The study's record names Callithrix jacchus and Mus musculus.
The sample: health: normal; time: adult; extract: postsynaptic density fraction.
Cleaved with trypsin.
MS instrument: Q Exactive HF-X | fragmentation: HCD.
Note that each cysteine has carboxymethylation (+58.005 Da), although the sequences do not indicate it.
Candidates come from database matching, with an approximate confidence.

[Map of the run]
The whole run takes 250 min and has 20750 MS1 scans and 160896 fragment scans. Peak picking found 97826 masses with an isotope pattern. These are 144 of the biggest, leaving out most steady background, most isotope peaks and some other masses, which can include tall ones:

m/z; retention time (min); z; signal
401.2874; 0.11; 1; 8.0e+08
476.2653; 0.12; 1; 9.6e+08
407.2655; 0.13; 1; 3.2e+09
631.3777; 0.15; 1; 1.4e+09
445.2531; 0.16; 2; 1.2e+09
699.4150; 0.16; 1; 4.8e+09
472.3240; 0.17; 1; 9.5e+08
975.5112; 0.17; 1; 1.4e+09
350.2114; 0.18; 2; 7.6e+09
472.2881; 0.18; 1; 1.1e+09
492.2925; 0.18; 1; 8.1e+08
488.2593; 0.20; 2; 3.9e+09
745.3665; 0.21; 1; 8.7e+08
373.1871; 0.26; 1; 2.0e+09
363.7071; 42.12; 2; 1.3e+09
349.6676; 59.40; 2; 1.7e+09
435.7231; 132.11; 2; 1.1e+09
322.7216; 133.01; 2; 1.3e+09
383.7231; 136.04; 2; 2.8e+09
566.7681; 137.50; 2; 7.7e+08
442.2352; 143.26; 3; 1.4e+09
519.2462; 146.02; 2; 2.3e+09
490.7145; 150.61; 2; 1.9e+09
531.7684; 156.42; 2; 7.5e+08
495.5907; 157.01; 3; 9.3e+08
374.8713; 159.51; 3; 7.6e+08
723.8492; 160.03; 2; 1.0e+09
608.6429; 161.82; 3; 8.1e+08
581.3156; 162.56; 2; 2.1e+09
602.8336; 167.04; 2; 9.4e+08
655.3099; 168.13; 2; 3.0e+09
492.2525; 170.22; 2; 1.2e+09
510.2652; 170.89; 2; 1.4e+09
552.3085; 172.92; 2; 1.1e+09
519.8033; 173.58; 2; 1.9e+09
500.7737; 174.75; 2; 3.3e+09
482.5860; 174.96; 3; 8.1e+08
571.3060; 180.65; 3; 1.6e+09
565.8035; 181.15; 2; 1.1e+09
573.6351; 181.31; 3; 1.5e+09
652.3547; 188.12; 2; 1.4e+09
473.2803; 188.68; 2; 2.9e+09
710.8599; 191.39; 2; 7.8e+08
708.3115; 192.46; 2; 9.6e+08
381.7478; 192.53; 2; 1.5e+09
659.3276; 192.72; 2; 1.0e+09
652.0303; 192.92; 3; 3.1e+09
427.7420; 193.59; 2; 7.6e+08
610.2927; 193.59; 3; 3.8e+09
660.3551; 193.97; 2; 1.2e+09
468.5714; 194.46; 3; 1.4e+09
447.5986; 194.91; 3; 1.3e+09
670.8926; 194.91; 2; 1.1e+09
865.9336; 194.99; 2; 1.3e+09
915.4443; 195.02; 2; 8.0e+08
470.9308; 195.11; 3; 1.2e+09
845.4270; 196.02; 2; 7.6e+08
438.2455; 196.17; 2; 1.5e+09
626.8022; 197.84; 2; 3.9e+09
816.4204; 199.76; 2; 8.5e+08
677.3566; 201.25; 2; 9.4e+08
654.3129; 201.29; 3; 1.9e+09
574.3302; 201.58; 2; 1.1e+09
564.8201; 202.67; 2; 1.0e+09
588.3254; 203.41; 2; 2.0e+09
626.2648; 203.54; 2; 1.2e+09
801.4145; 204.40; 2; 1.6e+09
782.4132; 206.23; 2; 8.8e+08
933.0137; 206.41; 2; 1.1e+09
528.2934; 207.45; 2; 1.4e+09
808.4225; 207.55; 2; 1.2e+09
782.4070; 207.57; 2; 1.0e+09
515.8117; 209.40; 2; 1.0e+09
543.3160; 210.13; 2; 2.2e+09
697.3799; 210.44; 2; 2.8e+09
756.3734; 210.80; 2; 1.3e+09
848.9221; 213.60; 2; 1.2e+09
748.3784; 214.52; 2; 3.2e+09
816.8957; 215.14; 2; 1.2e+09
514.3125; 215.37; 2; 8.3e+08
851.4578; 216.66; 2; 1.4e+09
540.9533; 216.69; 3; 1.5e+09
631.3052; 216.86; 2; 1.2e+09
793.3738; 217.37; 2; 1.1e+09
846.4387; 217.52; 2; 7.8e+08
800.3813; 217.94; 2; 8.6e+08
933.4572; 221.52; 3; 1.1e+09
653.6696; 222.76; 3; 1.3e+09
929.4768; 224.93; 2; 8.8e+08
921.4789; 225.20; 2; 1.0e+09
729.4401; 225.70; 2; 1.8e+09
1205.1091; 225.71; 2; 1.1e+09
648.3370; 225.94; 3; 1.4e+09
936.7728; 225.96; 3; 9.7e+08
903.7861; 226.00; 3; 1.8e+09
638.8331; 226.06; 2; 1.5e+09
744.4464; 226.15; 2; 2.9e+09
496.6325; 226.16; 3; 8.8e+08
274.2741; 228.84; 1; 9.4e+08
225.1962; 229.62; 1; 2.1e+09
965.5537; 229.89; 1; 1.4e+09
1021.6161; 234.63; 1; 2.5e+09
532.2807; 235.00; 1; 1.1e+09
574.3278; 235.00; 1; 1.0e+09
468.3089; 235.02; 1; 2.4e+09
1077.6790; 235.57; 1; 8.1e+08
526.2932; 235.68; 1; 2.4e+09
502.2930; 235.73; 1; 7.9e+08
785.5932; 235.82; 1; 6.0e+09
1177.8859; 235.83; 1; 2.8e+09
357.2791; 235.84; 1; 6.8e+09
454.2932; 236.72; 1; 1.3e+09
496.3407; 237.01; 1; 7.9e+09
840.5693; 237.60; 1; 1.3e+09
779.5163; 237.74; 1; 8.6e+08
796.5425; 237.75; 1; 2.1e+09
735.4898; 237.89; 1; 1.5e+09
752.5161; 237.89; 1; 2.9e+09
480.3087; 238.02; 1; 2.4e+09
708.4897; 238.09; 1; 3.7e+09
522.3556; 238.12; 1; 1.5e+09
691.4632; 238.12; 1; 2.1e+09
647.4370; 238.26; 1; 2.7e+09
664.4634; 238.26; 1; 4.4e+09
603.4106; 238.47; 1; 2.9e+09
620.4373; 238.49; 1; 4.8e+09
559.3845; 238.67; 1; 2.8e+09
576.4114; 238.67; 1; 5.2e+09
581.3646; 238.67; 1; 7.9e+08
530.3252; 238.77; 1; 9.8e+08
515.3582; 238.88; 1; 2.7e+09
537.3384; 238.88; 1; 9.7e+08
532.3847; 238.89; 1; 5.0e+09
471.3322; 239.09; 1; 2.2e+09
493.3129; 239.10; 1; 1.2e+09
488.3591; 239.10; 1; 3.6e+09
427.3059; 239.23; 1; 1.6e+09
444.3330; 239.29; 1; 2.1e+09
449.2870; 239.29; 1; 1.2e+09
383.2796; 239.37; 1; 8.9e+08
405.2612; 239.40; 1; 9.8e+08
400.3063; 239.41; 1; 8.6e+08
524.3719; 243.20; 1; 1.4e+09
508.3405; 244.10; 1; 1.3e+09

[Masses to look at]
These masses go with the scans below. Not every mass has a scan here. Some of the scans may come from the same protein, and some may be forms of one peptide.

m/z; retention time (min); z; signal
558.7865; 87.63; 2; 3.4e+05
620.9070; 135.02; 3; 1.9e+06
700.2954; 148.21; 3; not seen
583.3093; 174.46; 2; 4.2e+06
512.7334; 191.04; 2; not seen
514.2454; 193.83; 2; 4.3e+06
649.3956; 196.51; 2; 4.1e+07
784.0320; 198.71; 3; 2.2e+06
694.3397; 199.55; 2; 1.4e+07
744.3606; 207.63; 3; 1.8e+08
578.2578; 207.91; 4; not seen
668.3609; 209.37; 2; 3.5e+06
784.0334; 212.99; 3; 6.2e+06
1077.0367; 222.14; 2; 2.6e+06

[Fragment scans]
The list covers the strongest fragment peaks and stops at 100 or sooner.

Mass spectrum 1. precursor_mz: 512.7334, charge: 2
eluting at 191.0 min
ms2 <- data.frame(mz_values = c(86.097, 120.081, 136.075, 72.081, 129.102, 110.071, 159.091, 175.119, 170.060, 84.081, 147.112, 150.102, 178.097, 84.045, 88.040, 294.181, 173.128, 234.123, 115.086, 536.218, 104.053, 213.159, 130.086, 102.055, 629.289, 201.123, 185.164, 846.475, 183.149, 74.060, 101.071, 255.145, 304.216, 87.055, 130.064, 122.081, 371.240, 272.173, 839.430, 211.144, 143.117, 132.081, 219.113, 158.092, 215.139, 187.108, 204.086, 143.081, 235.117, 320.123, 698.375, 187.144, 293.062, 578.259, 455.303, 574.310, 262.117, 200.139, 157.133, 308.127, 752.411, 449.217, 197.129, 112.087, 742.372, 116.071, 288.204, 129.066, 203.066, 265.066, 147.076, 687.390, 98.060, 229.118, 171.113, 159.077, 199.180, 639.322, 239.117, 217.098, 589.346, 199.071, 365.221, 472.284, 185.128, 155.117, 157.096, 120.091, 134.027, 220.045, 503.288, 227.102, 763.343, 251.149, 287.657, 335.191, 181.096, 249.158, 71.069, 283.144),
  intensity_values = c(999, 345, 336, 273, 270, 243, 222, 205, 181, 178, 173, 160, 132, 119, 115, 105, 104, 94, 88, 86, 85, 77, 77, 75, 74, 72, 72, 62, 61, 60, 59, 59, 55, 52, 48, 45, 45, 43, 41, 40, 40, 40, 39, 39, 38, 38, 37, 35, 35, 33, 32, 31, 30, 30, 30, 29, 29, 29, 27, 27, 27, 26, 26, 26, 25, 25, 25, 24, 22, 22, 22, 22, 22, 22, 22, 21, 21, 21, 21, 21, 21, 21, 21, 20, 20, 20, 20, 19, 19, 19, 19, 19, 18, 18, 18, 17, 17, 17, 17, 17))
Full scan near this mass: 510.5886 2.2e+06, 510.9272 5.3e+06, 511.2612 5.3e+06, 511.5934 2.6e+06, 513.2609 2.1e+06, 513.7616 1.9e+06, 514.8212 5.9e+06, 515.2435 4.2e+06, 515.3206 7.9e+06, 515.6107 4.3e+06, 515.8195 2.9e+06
Proposed peptides:
1. MCFVDPVR - outside chance
Peak annotations: 120.081 -> imm F | 72.081 -> imm V | 175.119 -> y1 | 88.040 -> imm D | 104.053 -> imm M | 371.240 -> y3 | 158.092 -> y1-NH3 | 293.062 -> b2 | 112.087 -> imm R-NH3 | 265.066 -> a2

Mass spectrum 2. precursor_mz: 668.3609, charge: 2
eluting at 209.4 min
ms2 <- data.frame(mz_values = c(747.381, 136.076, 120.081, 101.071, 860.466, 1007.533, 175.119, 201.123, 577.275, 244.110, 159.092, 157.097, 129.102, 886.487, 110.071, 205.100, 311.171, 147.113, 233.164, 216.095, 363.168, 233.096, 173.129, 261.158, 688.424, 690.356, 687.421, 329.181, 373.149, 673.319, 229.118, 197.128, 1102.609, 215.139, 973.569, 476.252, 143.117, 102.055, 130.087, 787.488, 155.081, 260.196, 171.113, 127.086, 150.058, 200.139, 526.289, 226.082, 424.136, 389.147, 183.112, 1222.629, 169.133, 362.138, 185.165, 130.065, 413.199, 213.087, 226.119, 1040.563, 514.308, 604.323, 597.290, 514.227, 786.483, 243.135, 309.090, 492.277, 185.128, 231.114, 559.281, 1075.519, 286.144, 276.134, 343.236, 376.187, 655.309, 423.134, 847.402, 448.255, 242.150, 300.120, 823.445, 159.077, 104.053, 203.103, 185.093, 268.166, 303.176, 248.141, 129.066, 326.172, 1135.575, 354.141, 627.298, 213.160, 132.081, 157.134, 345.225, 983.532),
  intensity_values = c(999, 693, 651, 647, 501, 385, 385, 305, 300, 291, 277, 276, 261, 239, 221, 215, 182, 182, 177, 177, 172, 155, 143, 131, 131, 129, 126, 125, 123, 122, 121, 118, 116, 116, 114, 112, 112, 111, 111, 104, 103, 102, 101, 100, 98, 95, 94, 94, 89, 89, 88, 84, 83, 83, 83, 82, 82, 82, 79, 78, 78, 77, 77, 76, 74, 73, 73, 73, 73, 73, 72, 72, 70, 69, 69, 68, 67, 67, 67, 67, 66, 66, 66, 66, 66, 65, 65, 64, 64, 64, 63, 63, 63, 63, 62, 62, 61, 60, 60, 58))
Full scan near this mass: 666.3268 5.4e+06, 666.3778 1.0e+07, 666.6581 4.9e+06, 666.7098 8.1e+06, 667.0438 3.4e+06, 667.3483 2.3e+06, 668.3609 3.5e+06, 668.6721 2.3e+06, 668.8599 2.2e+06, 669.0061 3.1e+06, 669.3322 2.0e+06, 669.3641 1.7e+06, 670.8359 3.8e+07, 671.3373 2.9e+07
Proposed peptides:
1. ISQFLGICIQR - secure
Peak annotations: 747.381 -> y6 | 120.081 -> imm F | 101.071 -> imm Q | 860.466 -> y7 | 1007.533 -> y8 | 175.119 -> y1 | 201.123 -> b2 | 577.275 -> y4 | 311.171 -> b3-H2O | 363.168 -> internal-SQF | 173.129 -> a2 | 690.356 -> y5 | 329.181 -> b3 | 476.252 -> b4 | 183.112 -> b2-H2O | 1222.629 -> y10 | 448.255 -> a4 | 303.176 -> y2

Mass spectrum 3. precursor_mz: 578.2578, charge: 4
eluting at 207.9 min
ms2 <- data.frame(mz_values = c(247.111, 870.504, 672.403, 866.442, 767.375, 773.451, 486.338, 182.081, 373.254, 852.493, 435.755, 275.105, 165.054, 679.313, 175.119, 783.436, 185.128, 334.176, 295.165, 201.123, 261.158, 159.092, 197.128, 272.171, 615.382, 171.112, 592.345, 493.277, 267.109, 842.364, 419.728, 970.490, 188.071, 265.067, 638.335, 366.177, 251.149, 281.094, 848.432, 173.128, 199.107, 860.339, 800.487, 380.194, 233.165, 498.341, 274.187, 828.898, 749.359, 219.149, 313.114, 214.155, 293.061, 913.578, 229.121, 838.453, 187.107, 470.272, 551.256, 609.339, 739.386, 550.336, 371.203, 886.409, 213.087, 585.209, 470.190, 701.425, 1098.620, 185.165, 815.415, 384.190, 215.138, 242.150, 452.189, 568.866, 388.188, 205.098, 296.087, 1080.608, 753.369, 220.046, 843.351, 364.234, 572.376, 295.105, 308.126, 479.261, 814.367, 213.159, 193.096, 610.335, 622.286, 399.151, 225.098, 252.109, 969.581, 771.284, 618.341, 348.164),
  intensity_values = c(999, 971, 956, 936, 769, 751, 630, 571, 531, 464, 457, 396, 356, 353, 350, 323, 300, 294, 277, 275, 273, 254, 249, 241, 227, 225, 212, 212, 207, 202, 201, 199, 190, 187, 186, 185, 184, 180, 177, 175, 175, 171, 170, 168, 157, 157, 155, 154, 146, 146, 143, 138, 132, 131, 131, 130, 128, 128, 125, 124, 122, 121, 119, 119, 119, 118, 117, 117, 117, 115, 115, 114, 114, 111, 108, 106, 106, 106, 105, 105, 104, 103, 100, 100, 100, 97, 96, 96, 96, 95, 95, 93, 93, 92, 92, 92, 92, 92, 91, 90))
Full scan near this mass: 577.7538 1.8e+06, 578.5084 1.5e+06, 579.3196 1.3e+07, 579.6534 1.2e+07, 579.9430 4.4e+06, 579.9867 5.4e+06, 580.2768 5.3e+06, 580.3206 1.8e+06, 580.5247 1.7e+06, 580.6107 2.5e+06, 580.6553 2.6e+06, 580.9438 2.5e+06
Proposed peptides:
1. MCFVDPVRQCAECALVSHK - probable
Peak annotations: 265.067 -> a2 | 828.898 -> y14^2+ | 293.061 -> b2 | 470.272 -> y4 | 371.203 -> y3 | 886.409 -> y15^2+ | 815.415 -> y7

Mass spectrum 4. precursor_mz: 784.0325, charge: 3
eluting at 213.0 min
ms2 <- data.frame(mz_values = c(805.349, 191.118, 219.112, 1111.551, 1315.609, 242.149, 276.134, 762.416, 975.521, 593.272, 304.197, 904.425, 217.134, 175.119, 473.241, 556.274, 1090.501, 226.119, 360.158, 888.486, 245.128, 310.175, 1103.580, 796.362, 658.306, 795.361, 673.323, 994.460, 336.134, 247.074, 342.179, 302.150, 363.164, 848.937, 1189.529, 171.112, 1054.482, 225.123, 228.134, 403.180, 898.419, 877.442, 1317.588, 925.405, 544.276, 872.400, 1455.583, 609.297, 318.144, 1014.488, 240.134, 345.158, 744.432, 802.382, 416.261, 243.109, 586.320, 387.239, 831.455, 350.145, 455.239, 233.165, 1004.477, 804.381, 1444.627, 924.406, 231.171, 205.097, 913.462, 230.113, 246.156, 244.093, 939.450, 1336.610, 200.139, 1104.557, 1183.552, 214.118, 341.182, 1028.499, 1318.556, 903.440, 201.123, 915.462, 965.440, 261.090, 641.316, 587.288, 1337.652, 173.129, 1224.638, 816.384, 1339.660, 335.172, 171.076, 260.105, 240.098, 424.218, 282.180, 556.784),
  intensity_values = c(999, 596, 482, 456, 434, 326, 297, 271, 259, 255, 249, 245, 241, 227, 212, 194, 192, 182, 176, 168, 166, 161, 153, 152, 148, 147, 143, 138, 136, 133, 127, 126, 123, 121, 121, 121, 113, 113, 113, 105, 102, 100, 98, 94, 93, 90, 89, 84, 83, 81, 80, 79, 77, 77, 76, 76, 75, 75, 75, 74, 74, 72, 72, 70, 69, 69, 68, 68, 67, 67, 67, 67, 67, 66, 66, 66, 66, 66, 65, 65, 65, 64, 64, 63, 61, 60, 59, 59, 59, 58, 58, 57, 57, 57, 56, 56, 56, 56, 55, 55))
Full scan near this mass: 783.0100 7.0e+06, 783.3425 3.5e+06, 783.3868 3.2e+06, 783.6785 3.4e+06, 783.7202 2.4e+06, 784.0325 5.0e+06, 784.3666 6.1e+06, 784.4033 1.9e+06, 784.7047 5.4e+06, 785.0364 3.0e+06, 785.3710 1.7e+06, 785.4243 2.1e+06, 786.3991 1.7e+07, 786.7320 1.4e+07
Proposed peptides:
1. AFGSPFGLEEPQWVPDKECR - secure
Peak annotations: 805.349 -> y6 | 191.118 -> a2 | 219.112 -> b2 | 1315.609 -> y10 | 276.134 -> b3 | 593.272 -> y4 | 904.425 -> y7 | 175.119 -> y1 | 1090.501 -> y8 | 658.306 -> y10^2+ | 673.323 -> internal-PFGLEE | 994.460 -> y16^2+ | 336.134 -> y2 | 302.150 -> internal-PFG | 363.164 -> b4 | 403.180 -> y6^2+ | 544.276 -> internal-PFGLE | 872.400 -> y14^2+ | 345.158 -> b4-H2O | 341.182 -> internal-PDK | 335.172 -> a4
Probably mixed in: AFVHWYVGEGM(ox)EEGEFSEAR (3+, m/z 782.68): 246.156 -> y2 | 455.239 -> b4 | 609.297 -> y5 | 641.316 -> b5 | 795.361 -> y7 | 804.381 -> b6 | 924.406 -> y8

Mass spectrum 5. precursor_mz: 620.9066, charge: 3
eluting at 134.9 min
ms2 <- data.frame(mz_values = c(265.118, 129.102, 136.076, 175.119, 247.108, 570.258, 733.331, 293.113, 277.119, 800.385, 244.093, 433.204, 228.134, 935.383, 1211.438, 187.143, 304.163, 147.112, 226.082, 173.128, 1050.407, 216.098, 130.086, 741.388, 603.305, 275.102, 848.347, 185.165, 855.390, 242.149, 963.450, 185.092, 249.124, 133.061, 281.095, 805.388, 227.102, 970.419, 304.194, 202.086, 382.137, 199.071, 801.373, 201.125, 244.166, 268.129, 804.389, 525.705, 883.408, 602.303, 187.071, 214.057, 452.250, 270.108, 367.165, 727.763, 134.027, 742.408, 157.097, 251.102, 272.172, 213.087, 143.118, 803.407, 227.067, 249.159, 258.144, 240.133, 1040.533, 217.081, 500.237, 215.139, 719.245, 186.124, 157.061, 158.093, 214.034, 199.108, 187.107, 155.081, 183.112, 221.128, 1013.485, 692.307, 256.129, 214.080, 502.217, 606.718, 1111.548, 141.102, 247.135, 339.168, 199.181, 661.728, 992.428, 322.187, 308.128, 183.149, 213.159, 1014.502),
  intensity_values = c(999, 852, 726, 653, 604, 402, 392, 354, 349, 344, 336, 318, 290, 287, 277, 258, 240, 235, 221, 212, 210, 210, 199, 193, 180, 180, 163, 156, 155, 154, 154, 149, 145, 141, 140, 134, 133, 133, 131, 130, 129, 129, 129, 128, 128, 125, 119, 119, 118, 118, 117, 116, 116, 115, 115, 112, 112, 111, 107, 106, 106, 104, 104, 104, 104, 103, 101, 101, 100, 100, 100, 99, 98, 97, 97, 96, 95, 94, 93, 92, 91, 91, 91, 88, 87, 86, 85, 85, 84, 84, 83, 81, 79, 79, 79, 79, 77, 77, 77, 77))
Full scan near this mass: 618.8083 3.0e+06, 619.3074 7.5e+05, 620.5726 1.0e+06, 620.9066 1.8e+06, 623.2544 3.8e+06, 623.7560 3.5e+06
Proposed peptides:
1. EYINECDSDYHEER selected as M+1 - secure
Peak annotations: 265.118 -> a2 | 136.076 -> imm Y | 175.119 -> y1 | 570.258 -> y4 | 733.331 -> y5 | 293.113 -> b2 | 277.119 -> y4-NH3^2+ | 433.204 -> y3 | 935.383 -> y7 | 1211.438 -> y9 | 304.163 -> y2 | 1050.407 -> y8 | 275.102 -> b2-H2O | 848.347 -> y6 | 525.705 -> y8^2+ | 367.165 -> y5^2+ | 727.763 -> y11^2+ | 719.245 -> y11-NH3^2+ | 158.093 -> y1-NH3 | 661.728 -> y10-H2O^2+

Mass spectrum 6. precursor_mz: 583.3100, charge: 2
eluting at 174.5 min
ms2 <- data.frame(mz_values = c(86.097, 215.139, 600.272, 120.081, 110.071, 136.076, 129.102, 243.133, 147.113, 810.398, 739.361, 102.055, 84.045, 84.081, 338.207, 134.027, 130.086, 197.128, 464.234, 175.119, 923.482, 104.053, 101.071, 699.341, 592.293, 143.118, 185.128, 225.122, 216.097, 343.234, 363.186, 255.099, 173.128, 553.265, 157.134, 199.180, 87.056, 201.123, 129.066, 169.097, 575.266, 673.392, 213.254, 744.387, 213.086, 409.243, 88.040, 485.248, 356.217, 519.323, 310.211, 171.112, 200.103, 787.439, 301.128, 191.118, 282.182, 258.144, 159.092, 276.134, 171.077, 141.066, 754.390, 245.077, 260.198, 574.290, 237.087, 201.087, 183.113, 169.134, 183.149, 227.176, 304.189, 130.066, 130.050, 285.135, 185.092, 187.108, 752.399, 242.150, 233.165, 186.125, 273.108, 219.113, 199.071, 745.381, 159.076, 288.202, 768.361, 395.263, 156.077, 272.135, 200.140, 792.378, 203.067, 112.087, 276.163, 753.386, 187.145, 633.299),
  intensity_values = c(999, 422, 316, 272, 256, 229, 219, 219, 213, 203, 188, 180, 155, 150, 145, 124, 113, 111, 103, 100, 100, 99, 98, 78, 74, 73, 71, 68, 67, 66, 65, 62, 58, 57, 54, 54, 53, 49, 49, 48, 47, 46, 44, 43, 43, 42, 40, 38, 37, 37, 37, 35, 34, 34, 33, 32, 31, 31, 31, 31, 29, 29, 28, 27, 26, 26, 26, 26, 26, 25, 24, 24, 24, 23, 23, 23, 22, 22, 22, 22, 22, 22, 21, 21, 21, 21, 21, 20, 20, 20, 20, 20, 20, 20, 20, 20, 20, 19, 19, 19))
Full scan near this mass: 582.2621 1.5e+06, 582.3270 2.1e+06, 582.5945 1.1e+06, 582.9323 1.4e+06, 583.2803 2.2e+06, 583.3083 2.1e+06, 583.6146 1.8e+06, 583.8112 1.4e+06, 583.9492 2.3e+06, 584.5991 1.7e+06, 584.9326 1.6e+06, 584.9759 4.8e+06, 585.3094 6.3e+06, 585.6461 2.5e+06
Proposed peptides:
1. ELLAFQTSEK - secure
Peak annotations: 86.097 -> imm L/I | 215.139 -> a2 | 120.081 -> imm F | 129.102 -> y1-H2O | 243.133 -> b2 | 147.113 -> y1 | 810.398 -> y7 | 739.361 -> y6 | 102.055 -> a1 | 84.045 -> imm E-H2O | 84.081 -> imm K-NH3 | 338.207 -> b3-H2O | 130.086 -> y1-NH3 | 464.234 -> y4 | 923.482 -> y8 | 101.071 -> imm Q | 592.293 -> y5 | 185.128 -> internal-LA | 225.122 -> b2-H2O | 363.186 -> y3 | 157.134 -> internal-LA-CO | 199.180 -> internal-LL-CO | 575.266 -> y5-NH3 | 409.243 -> b4-H2O | 356.217 -> b3 | 191.118 -> internal-AF-CO | 258.144 -> y2-H2O | 276.134 -> internal-FQ | 227.176 -> internal-LL | 219.113 -> internal-AF

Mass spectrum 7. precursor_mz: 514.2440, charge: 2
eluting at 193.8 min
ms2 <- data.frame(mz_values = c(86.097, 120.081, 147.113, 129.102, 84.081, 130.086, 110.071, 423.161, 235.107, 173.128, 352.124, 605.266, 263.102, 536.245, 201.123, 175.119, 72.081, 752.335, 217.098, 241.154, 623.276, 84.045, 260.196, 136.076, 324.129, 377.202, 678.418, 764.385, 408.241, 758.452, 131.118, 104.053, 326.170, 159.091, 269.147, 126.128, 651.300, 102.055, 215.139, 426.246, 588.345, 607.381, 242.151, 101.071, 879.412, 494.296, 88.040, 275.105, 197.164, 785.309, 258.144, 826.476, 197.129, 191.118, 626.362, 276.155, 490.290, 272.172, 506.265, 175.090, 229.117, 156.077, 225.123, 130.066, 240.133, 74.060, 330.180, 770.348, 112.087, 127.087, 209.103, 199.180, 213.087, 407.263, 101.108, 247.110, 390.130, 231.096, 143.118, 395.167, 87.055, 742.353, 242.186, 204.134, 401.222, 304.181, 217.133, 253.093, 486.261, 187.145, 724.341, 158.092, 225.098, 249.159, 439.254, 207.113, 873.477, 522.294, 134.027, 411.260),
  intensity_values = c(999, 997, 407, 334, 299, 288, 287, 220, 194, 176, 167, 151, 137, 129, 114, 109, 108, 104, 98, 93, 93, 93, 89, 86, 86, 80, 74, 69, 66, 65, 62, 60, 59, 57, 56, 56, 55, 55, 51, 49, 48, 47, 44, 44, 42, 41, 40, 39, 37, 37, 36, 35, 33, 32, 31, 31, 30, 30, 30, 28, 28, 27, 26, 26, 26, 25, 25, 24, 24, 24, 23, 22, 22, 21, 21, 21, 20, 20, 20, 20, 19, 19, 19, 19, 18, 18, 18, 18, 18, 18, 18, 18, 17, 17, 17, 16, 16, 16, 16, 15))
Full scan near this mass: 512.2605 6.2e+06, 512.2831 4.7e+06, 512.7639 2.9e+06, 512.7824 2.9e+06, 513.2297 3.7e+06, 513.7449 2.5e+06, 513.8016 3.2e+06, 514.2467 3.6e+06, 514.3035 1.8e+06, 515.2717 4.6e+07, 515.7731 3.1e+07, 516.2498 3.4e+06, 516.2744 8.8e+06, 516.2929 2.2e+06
Proposed peptides:
1. FDLCLTEK selected as M+1 - secure
Peak annotations: 86.097 -> imm L/I | 120.081 -> imm F | 147.113 -> y1 | 129.102 -> y1-H2O | 84.081 -> imm K-NH3 | 130.086 -> y1-NH3 | 235.107 -> a2 | 263.102 -> b2 | 201.123 -> internal-DL-CO | 84.045 -> imm E-H2O | 377.202 -> y3 | 764.385 -> y6 | 651.300 -> y5 | 102.055 -> imm E | 215.139 -> internal-LT | 879.412 -> y7 | 88.040 -> imm D | 275.105 -> internal-LC | 258.144 -> y2-H2O | 197.129 -> internal-LT-H2O | 276.155 -> y2 | 490.290 -> y4 | 229.117 -> internal-DL | 74.060 -> imm T | 213.087 -> internal-TE-H2O | 101.108 -> imm K | 247.110 -> internal-LC-CO | 390.130 -> internal-DLC | 231.096 -> internal-TE | 187.145 -> internal-LT-CO

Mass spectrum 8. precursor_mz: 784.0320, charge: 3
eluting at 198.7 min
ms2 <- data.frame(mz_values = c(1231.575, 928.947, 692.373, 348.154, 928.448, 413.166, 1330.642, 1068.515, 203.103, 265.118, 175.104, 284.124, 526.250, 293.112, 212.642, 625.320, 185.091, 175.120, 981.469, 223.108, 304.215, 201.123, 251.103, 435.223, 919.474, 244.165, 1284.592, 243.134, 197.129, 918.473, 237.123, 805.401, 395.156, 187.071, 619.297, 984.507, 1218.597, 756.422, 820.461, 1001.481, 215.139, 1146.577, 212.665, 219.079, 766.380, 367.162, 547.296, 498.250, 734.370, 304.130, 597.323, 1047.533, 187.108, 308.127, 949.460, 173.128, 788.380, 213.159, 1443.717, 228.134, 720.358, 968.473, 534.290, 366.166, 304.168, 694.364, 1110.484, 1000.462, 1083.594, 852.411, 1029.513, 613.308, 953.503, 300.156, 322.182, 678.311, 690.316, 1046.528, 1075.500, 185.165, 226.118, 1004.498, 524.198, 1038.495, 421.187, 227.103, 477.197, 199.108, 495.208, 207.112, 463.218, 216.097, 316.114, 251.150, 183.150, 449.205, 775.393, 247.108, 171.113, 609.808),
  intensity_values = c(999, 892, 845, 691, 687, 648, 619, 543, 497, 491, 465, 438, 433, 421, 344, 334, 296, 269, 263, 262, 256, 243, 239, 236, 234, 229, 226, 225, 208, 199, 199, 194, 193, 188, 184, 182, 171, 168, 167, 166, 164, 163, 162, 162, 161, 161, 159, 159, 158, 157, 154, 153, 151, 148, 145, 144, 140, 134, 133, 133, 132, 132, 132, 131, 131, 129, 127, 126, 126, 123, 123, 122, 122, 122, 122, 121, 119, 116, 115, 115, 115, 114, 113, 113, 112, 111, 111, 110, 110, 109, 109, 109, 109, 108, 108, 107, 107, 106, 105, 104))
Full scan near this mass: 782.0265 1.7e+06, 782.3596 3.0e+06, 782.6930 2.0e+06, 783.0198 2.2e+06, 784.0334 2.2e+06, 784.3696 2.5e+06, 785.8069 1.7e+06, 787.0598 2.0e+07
Proposed peptides:
1. TTYEPGEEIVYSCKPGYLSR - secure
Peak annotations: 1231.575 -> y10 | 928.947 -> y16^2+ isotope | 692.373 -> y6 | 348.154 -> b3-H2O | 928.448 -> y16^2+ | 413.166 -> internal-EPGE | 1330.642 -> y11 | 1068.515 -> y9 | 203.103 -> b2 | 284.124 -> internal-EPG | 526.250 -> y9-NH3^2+ | 625.320 -> internal-PGEEIV | 185.091 -> b2-H2O | 175.120 -> y1 | 820.461 -> y7 | 1443.717 -> y12 | 366.166 -> b3 | 477.197 -> b4-H2O | 495.208 -> b4 | 316.114 -> internal-GEE

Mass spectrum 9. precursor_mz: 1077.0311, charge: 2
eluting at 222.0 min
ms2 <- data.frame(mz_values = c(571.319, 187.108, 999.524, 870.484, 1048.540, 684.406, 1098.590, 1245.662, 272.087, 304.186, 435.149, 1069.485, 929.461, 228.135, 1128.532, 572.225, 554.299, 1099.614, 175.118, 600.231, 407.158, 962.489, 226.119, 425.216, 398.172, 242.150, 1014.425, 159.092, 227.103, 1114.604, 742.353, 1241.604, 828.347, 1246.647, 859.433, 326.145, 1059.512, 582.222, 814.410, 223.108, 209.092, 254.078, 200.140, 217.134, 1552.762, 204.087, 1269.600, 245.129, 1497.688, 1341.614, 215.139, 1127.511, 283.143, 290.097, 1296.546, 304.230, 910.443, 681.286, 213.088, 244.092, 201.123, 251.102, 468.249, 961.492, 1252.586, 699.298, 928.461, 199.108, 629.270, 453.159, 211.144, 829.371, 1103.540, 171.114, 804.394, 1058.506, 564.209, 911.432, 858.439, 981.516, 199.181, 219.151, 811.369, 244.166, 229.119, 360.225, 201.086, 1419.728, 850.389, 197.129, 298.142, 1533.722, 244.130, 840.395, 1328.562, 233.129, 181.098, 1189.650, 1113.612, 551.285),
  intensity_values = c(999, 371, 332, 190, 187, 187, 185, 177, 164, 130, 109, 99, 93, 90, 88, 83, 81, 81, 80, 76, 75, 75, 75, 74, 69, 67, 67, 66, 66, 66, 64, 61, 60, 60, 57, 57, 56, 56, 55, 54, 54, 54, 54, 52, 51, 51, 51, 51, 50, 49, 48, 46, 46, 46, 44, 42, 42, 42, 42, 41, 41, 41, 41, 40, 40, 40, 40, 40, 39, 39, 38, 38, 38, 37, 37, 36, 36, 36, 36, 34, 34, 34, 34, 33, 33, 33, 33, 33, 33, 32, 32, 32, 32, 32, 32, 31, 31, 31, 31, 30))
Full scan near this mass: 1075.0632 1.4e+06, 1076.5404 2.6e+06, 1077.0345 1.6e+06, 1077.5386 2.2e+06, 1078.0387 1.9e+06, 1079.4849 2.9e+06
Proposed peptides: unknown

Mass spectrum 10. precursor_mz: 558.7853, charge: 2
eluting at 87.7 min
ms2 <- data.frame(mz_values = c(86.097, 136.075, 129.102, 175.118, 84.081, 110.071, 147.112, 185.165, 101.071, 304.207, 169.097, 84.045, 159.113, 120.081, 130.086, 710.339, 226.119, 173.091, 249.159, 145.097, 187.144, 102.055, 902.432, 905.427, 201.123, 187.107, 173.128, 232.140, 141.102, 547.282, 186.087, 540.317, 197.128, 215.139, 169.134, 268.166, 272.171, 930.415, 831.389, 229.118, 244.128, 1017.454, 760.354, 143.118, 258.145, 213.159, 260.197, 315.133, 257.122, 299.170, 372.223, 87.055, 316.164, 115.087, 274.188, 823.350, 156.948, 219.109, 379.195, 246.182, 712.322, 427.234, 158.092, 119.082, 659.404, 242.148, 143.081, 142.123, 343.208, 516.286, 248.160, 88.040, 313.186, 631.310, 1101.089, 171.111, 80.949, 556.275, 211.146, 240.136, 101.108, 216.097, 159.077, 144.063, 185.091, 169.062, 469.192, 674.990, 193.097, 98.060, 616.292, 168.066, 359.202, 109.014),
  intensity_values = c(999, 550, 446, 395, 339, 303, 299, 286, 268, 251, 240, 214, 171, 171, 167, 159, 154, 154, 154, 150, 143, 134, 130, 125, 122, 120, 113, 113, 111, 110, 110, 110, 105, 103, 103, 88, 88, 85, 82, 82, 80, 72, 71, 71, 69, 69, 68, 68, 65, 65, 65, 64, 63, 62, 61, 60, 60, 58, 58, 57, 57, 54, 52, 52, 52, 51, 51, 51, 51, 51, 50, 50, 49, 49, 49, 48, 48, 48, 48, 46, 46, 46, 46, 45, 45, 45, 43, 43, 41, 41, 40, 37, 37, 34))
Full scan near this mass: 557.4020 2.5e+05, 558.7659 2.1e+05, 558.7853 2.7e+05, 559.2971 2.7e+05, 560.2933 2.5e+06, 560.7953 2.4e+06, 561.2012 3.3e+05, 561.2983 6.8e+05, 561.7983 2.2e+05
Proposed peptides:
1. LTAAEDANVGR - secure
Peak annotations: 86.097 -> imm L/I | 175.118 -> y1 | 84.045 -> imm E-H2O | 187.144 -> a2 | 102.055 -> imm E | 902.432 -> y9 | 232.140 -> y2 | 197.128 -> b2-H2O | 215.139 -> b2 | 268.166 -> b3-H2O | 831.389 -> y8 | 760.354 -> y7 | 87.055 -> imm N | 316.164 -> y6^2+ | 158.092 -> y1-NH3 | 516.286 -> y5 | 88.040 -> imm D | 631.310 -> y6
Probably mixed in: VSGYYSGEVR (2+, m/z 558.77): 187.107 -> b2 | 244.128 -> b3 | 274.188 -> y2 | 547.282 -> y5 | 710.339 -> y6 | 1017.454 -> y9

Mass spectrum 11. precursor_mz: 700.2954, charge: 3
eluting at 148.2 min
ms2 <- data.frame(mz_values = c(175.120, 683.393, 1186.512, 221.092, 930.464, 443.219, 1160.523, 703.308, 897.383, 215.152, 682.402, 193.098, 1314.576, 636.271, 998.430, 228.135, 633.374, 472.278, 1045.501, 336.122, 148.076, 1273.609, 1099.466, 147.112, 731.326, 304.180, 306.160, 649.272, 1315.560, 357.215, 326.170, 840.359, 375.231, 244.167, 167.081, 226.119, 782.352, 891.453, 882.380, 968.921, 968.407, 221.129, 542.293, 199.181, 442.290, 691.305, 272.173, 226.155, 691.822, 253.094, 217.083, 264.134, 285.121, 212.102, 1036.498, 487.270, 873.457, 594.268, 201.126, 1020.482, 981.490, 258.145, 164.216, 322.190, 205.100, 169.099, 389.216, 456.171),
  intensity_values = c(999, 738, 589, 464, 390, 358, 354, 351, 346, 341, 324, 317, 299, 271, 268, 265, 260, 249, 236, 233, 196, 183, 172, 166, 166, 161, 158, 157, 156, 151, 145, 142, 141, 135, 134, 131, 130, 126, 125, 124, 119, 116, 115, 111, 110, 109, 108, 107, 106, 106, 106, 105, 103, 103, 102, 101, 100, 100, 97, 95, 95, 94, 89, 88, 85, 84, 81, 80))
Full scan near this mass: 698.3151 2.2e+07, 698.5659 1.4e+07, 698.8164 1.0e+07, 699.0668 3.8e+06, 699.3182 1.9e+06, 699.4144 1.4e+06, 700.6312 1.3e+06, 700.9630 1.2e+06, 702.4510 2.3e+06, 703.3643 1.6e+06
Proposed peptides:
1. YGDGGSTFQSTTGHCVHMR - secure
Peak annotations: 175.120 -> y1 | 1186.512 -> y10 | 221.092 -> b2 | 443.219 -> y3 | 703.308 -> y5 | 897.383 -> y7 | 193.098 -> a2 | 1314.576 -> y11 | 998.430 -> y8 | 336.122 -> b3 | 1099.466 -> y9 | 731.326 -> y12^2+ | 306.160 -> y2 | 649.272 -> y11-NH3^2+ | 840.359 -> y6 | 882.380 -> y16^2+ | 968.407 -> y18^2+ | 542.293 -> y4

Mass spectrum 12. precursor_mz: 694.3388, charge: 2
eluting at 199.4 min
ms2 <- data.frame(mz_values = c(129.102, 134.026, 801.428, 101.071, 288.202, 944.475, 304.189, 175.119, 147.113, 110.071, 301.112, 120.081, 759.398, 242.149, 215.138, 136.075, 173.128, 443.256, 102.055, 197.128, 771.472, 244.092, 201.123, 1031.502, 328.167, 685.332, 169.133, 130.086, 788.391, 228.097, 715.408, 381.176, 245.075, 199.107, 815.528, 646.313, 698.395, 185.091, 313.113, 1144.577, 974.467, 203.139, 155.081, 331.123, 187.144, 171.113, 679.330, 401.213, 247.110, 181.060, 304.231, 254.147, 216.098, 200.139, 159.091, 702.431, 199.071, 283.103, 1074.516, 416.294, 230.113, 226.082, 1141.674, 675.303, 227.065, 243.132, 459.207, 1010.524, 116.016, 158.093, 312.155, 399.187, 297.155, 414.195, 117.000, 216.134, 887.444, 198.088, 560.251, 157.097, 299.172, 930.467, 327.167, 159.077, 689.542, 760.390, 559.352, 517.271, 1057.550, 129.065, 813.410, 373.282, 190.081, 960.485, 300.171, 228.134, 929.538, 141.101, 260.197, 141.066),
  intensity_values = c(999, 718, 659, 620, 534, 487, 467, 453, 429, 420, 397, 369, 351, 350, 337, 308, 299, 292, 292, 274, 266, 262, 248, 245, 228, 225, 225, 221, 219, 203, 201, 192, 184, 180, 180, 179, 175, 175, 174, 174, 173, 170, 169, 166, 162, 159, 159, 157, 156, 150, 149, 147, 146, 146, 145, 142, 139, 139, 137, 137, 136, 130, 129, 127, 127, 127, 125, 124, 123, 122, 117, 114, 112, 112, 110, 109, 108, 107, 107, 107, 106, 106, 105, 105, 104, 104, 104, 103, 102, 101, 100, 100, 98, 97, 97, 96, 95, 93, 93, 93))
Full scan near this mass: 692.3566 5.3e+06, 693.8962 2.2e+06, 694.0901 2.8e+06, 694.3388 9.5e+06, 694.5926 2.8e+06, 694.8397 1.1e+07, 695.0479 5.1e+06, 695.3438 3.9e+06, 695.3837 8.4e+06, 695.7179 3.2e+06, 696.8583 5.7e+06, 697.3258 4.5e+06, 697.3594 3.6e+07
Proposed peptides:
1. DGQLWLCAPQAK - uncertain
2. DQGLWLCAPQAK - outside chance
These differ by one swap of neighbours.
Peak annotations for the leading candidate: 129.102 -> y1-H2O | 101.071 -> imm Q | 147.113 -> y1 | 301.112 -> b3 | 443.256 -> y4 | 201.123 -> y2-NH3 | 685.332 -> precursor-H2O^2+ | 130.086 -> y1-NH3 | 788.391 -> y7 | 974.467 -> y8 | 200.139 -> y2-H2O | 159.091 -> imm W | 283.103 -> b3-H2O | 675.303 -> y6 | 414.195 -> b4

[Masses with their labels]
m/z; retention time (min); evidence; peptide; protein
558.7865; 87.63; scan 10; LTAAEDANVGR; ZFYVE21
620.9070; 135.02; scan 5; EYINECDSDYHEER selected as M+1; USP9X
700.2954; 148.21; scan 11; YGDGGSTFQSTTGHCVHMR; Hnrnph1
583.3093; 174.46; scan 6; ELLAFQTSEK; USP9X
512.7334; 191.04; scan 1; MCFVDPVR (only a guess); ZFYVE21, if the peptide is right
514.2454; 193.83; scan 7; FDLCLTEK selected as M+1; MRPL19
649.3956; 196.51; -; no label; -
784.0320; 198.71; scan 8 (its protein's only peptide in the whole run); TTYEPGEEIVYSCKPGYLSR; APOH (rests on one peptide)
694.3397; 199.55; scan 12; DGQLWLCAPQAK (uncertain); USP9X, if the peptide is right
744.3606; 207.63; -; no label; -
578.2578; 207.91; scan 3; MCFVDPVRQCAECALVSHK; ZFYVE21
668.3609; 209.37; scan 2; ISQFLGICIQR; MRPL19
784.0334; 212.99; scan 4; AFGSPFGLEEPQWVPDKECR; ZFYVE21
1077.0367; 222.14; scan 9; no label; -

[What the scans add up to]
- Scans 2 and 7: 2 peptides of Large ribosomal subunit protein bL19m (MRPL19, U3B9S5). These scans cover residues 130-140 and 245-252 of its 292 residues.
- Scans 3, 4 and 10: 3 peptides of Zinc finger FYVE-type containing 21 (ZFYVE21, A0A8J8XLS1). These scans cover residues 29-48, 87-105 and 219-229 of its 254 residues. Scan 1 may belong here too.
- Scans 5 and 6: 2 peptides of ubiquitinyl hydrolase 1 (USP9X, U3F1D6). These scans cover residues 859-872 and 1436-1445 of its 2570 residues. Scan 12 may belong here too.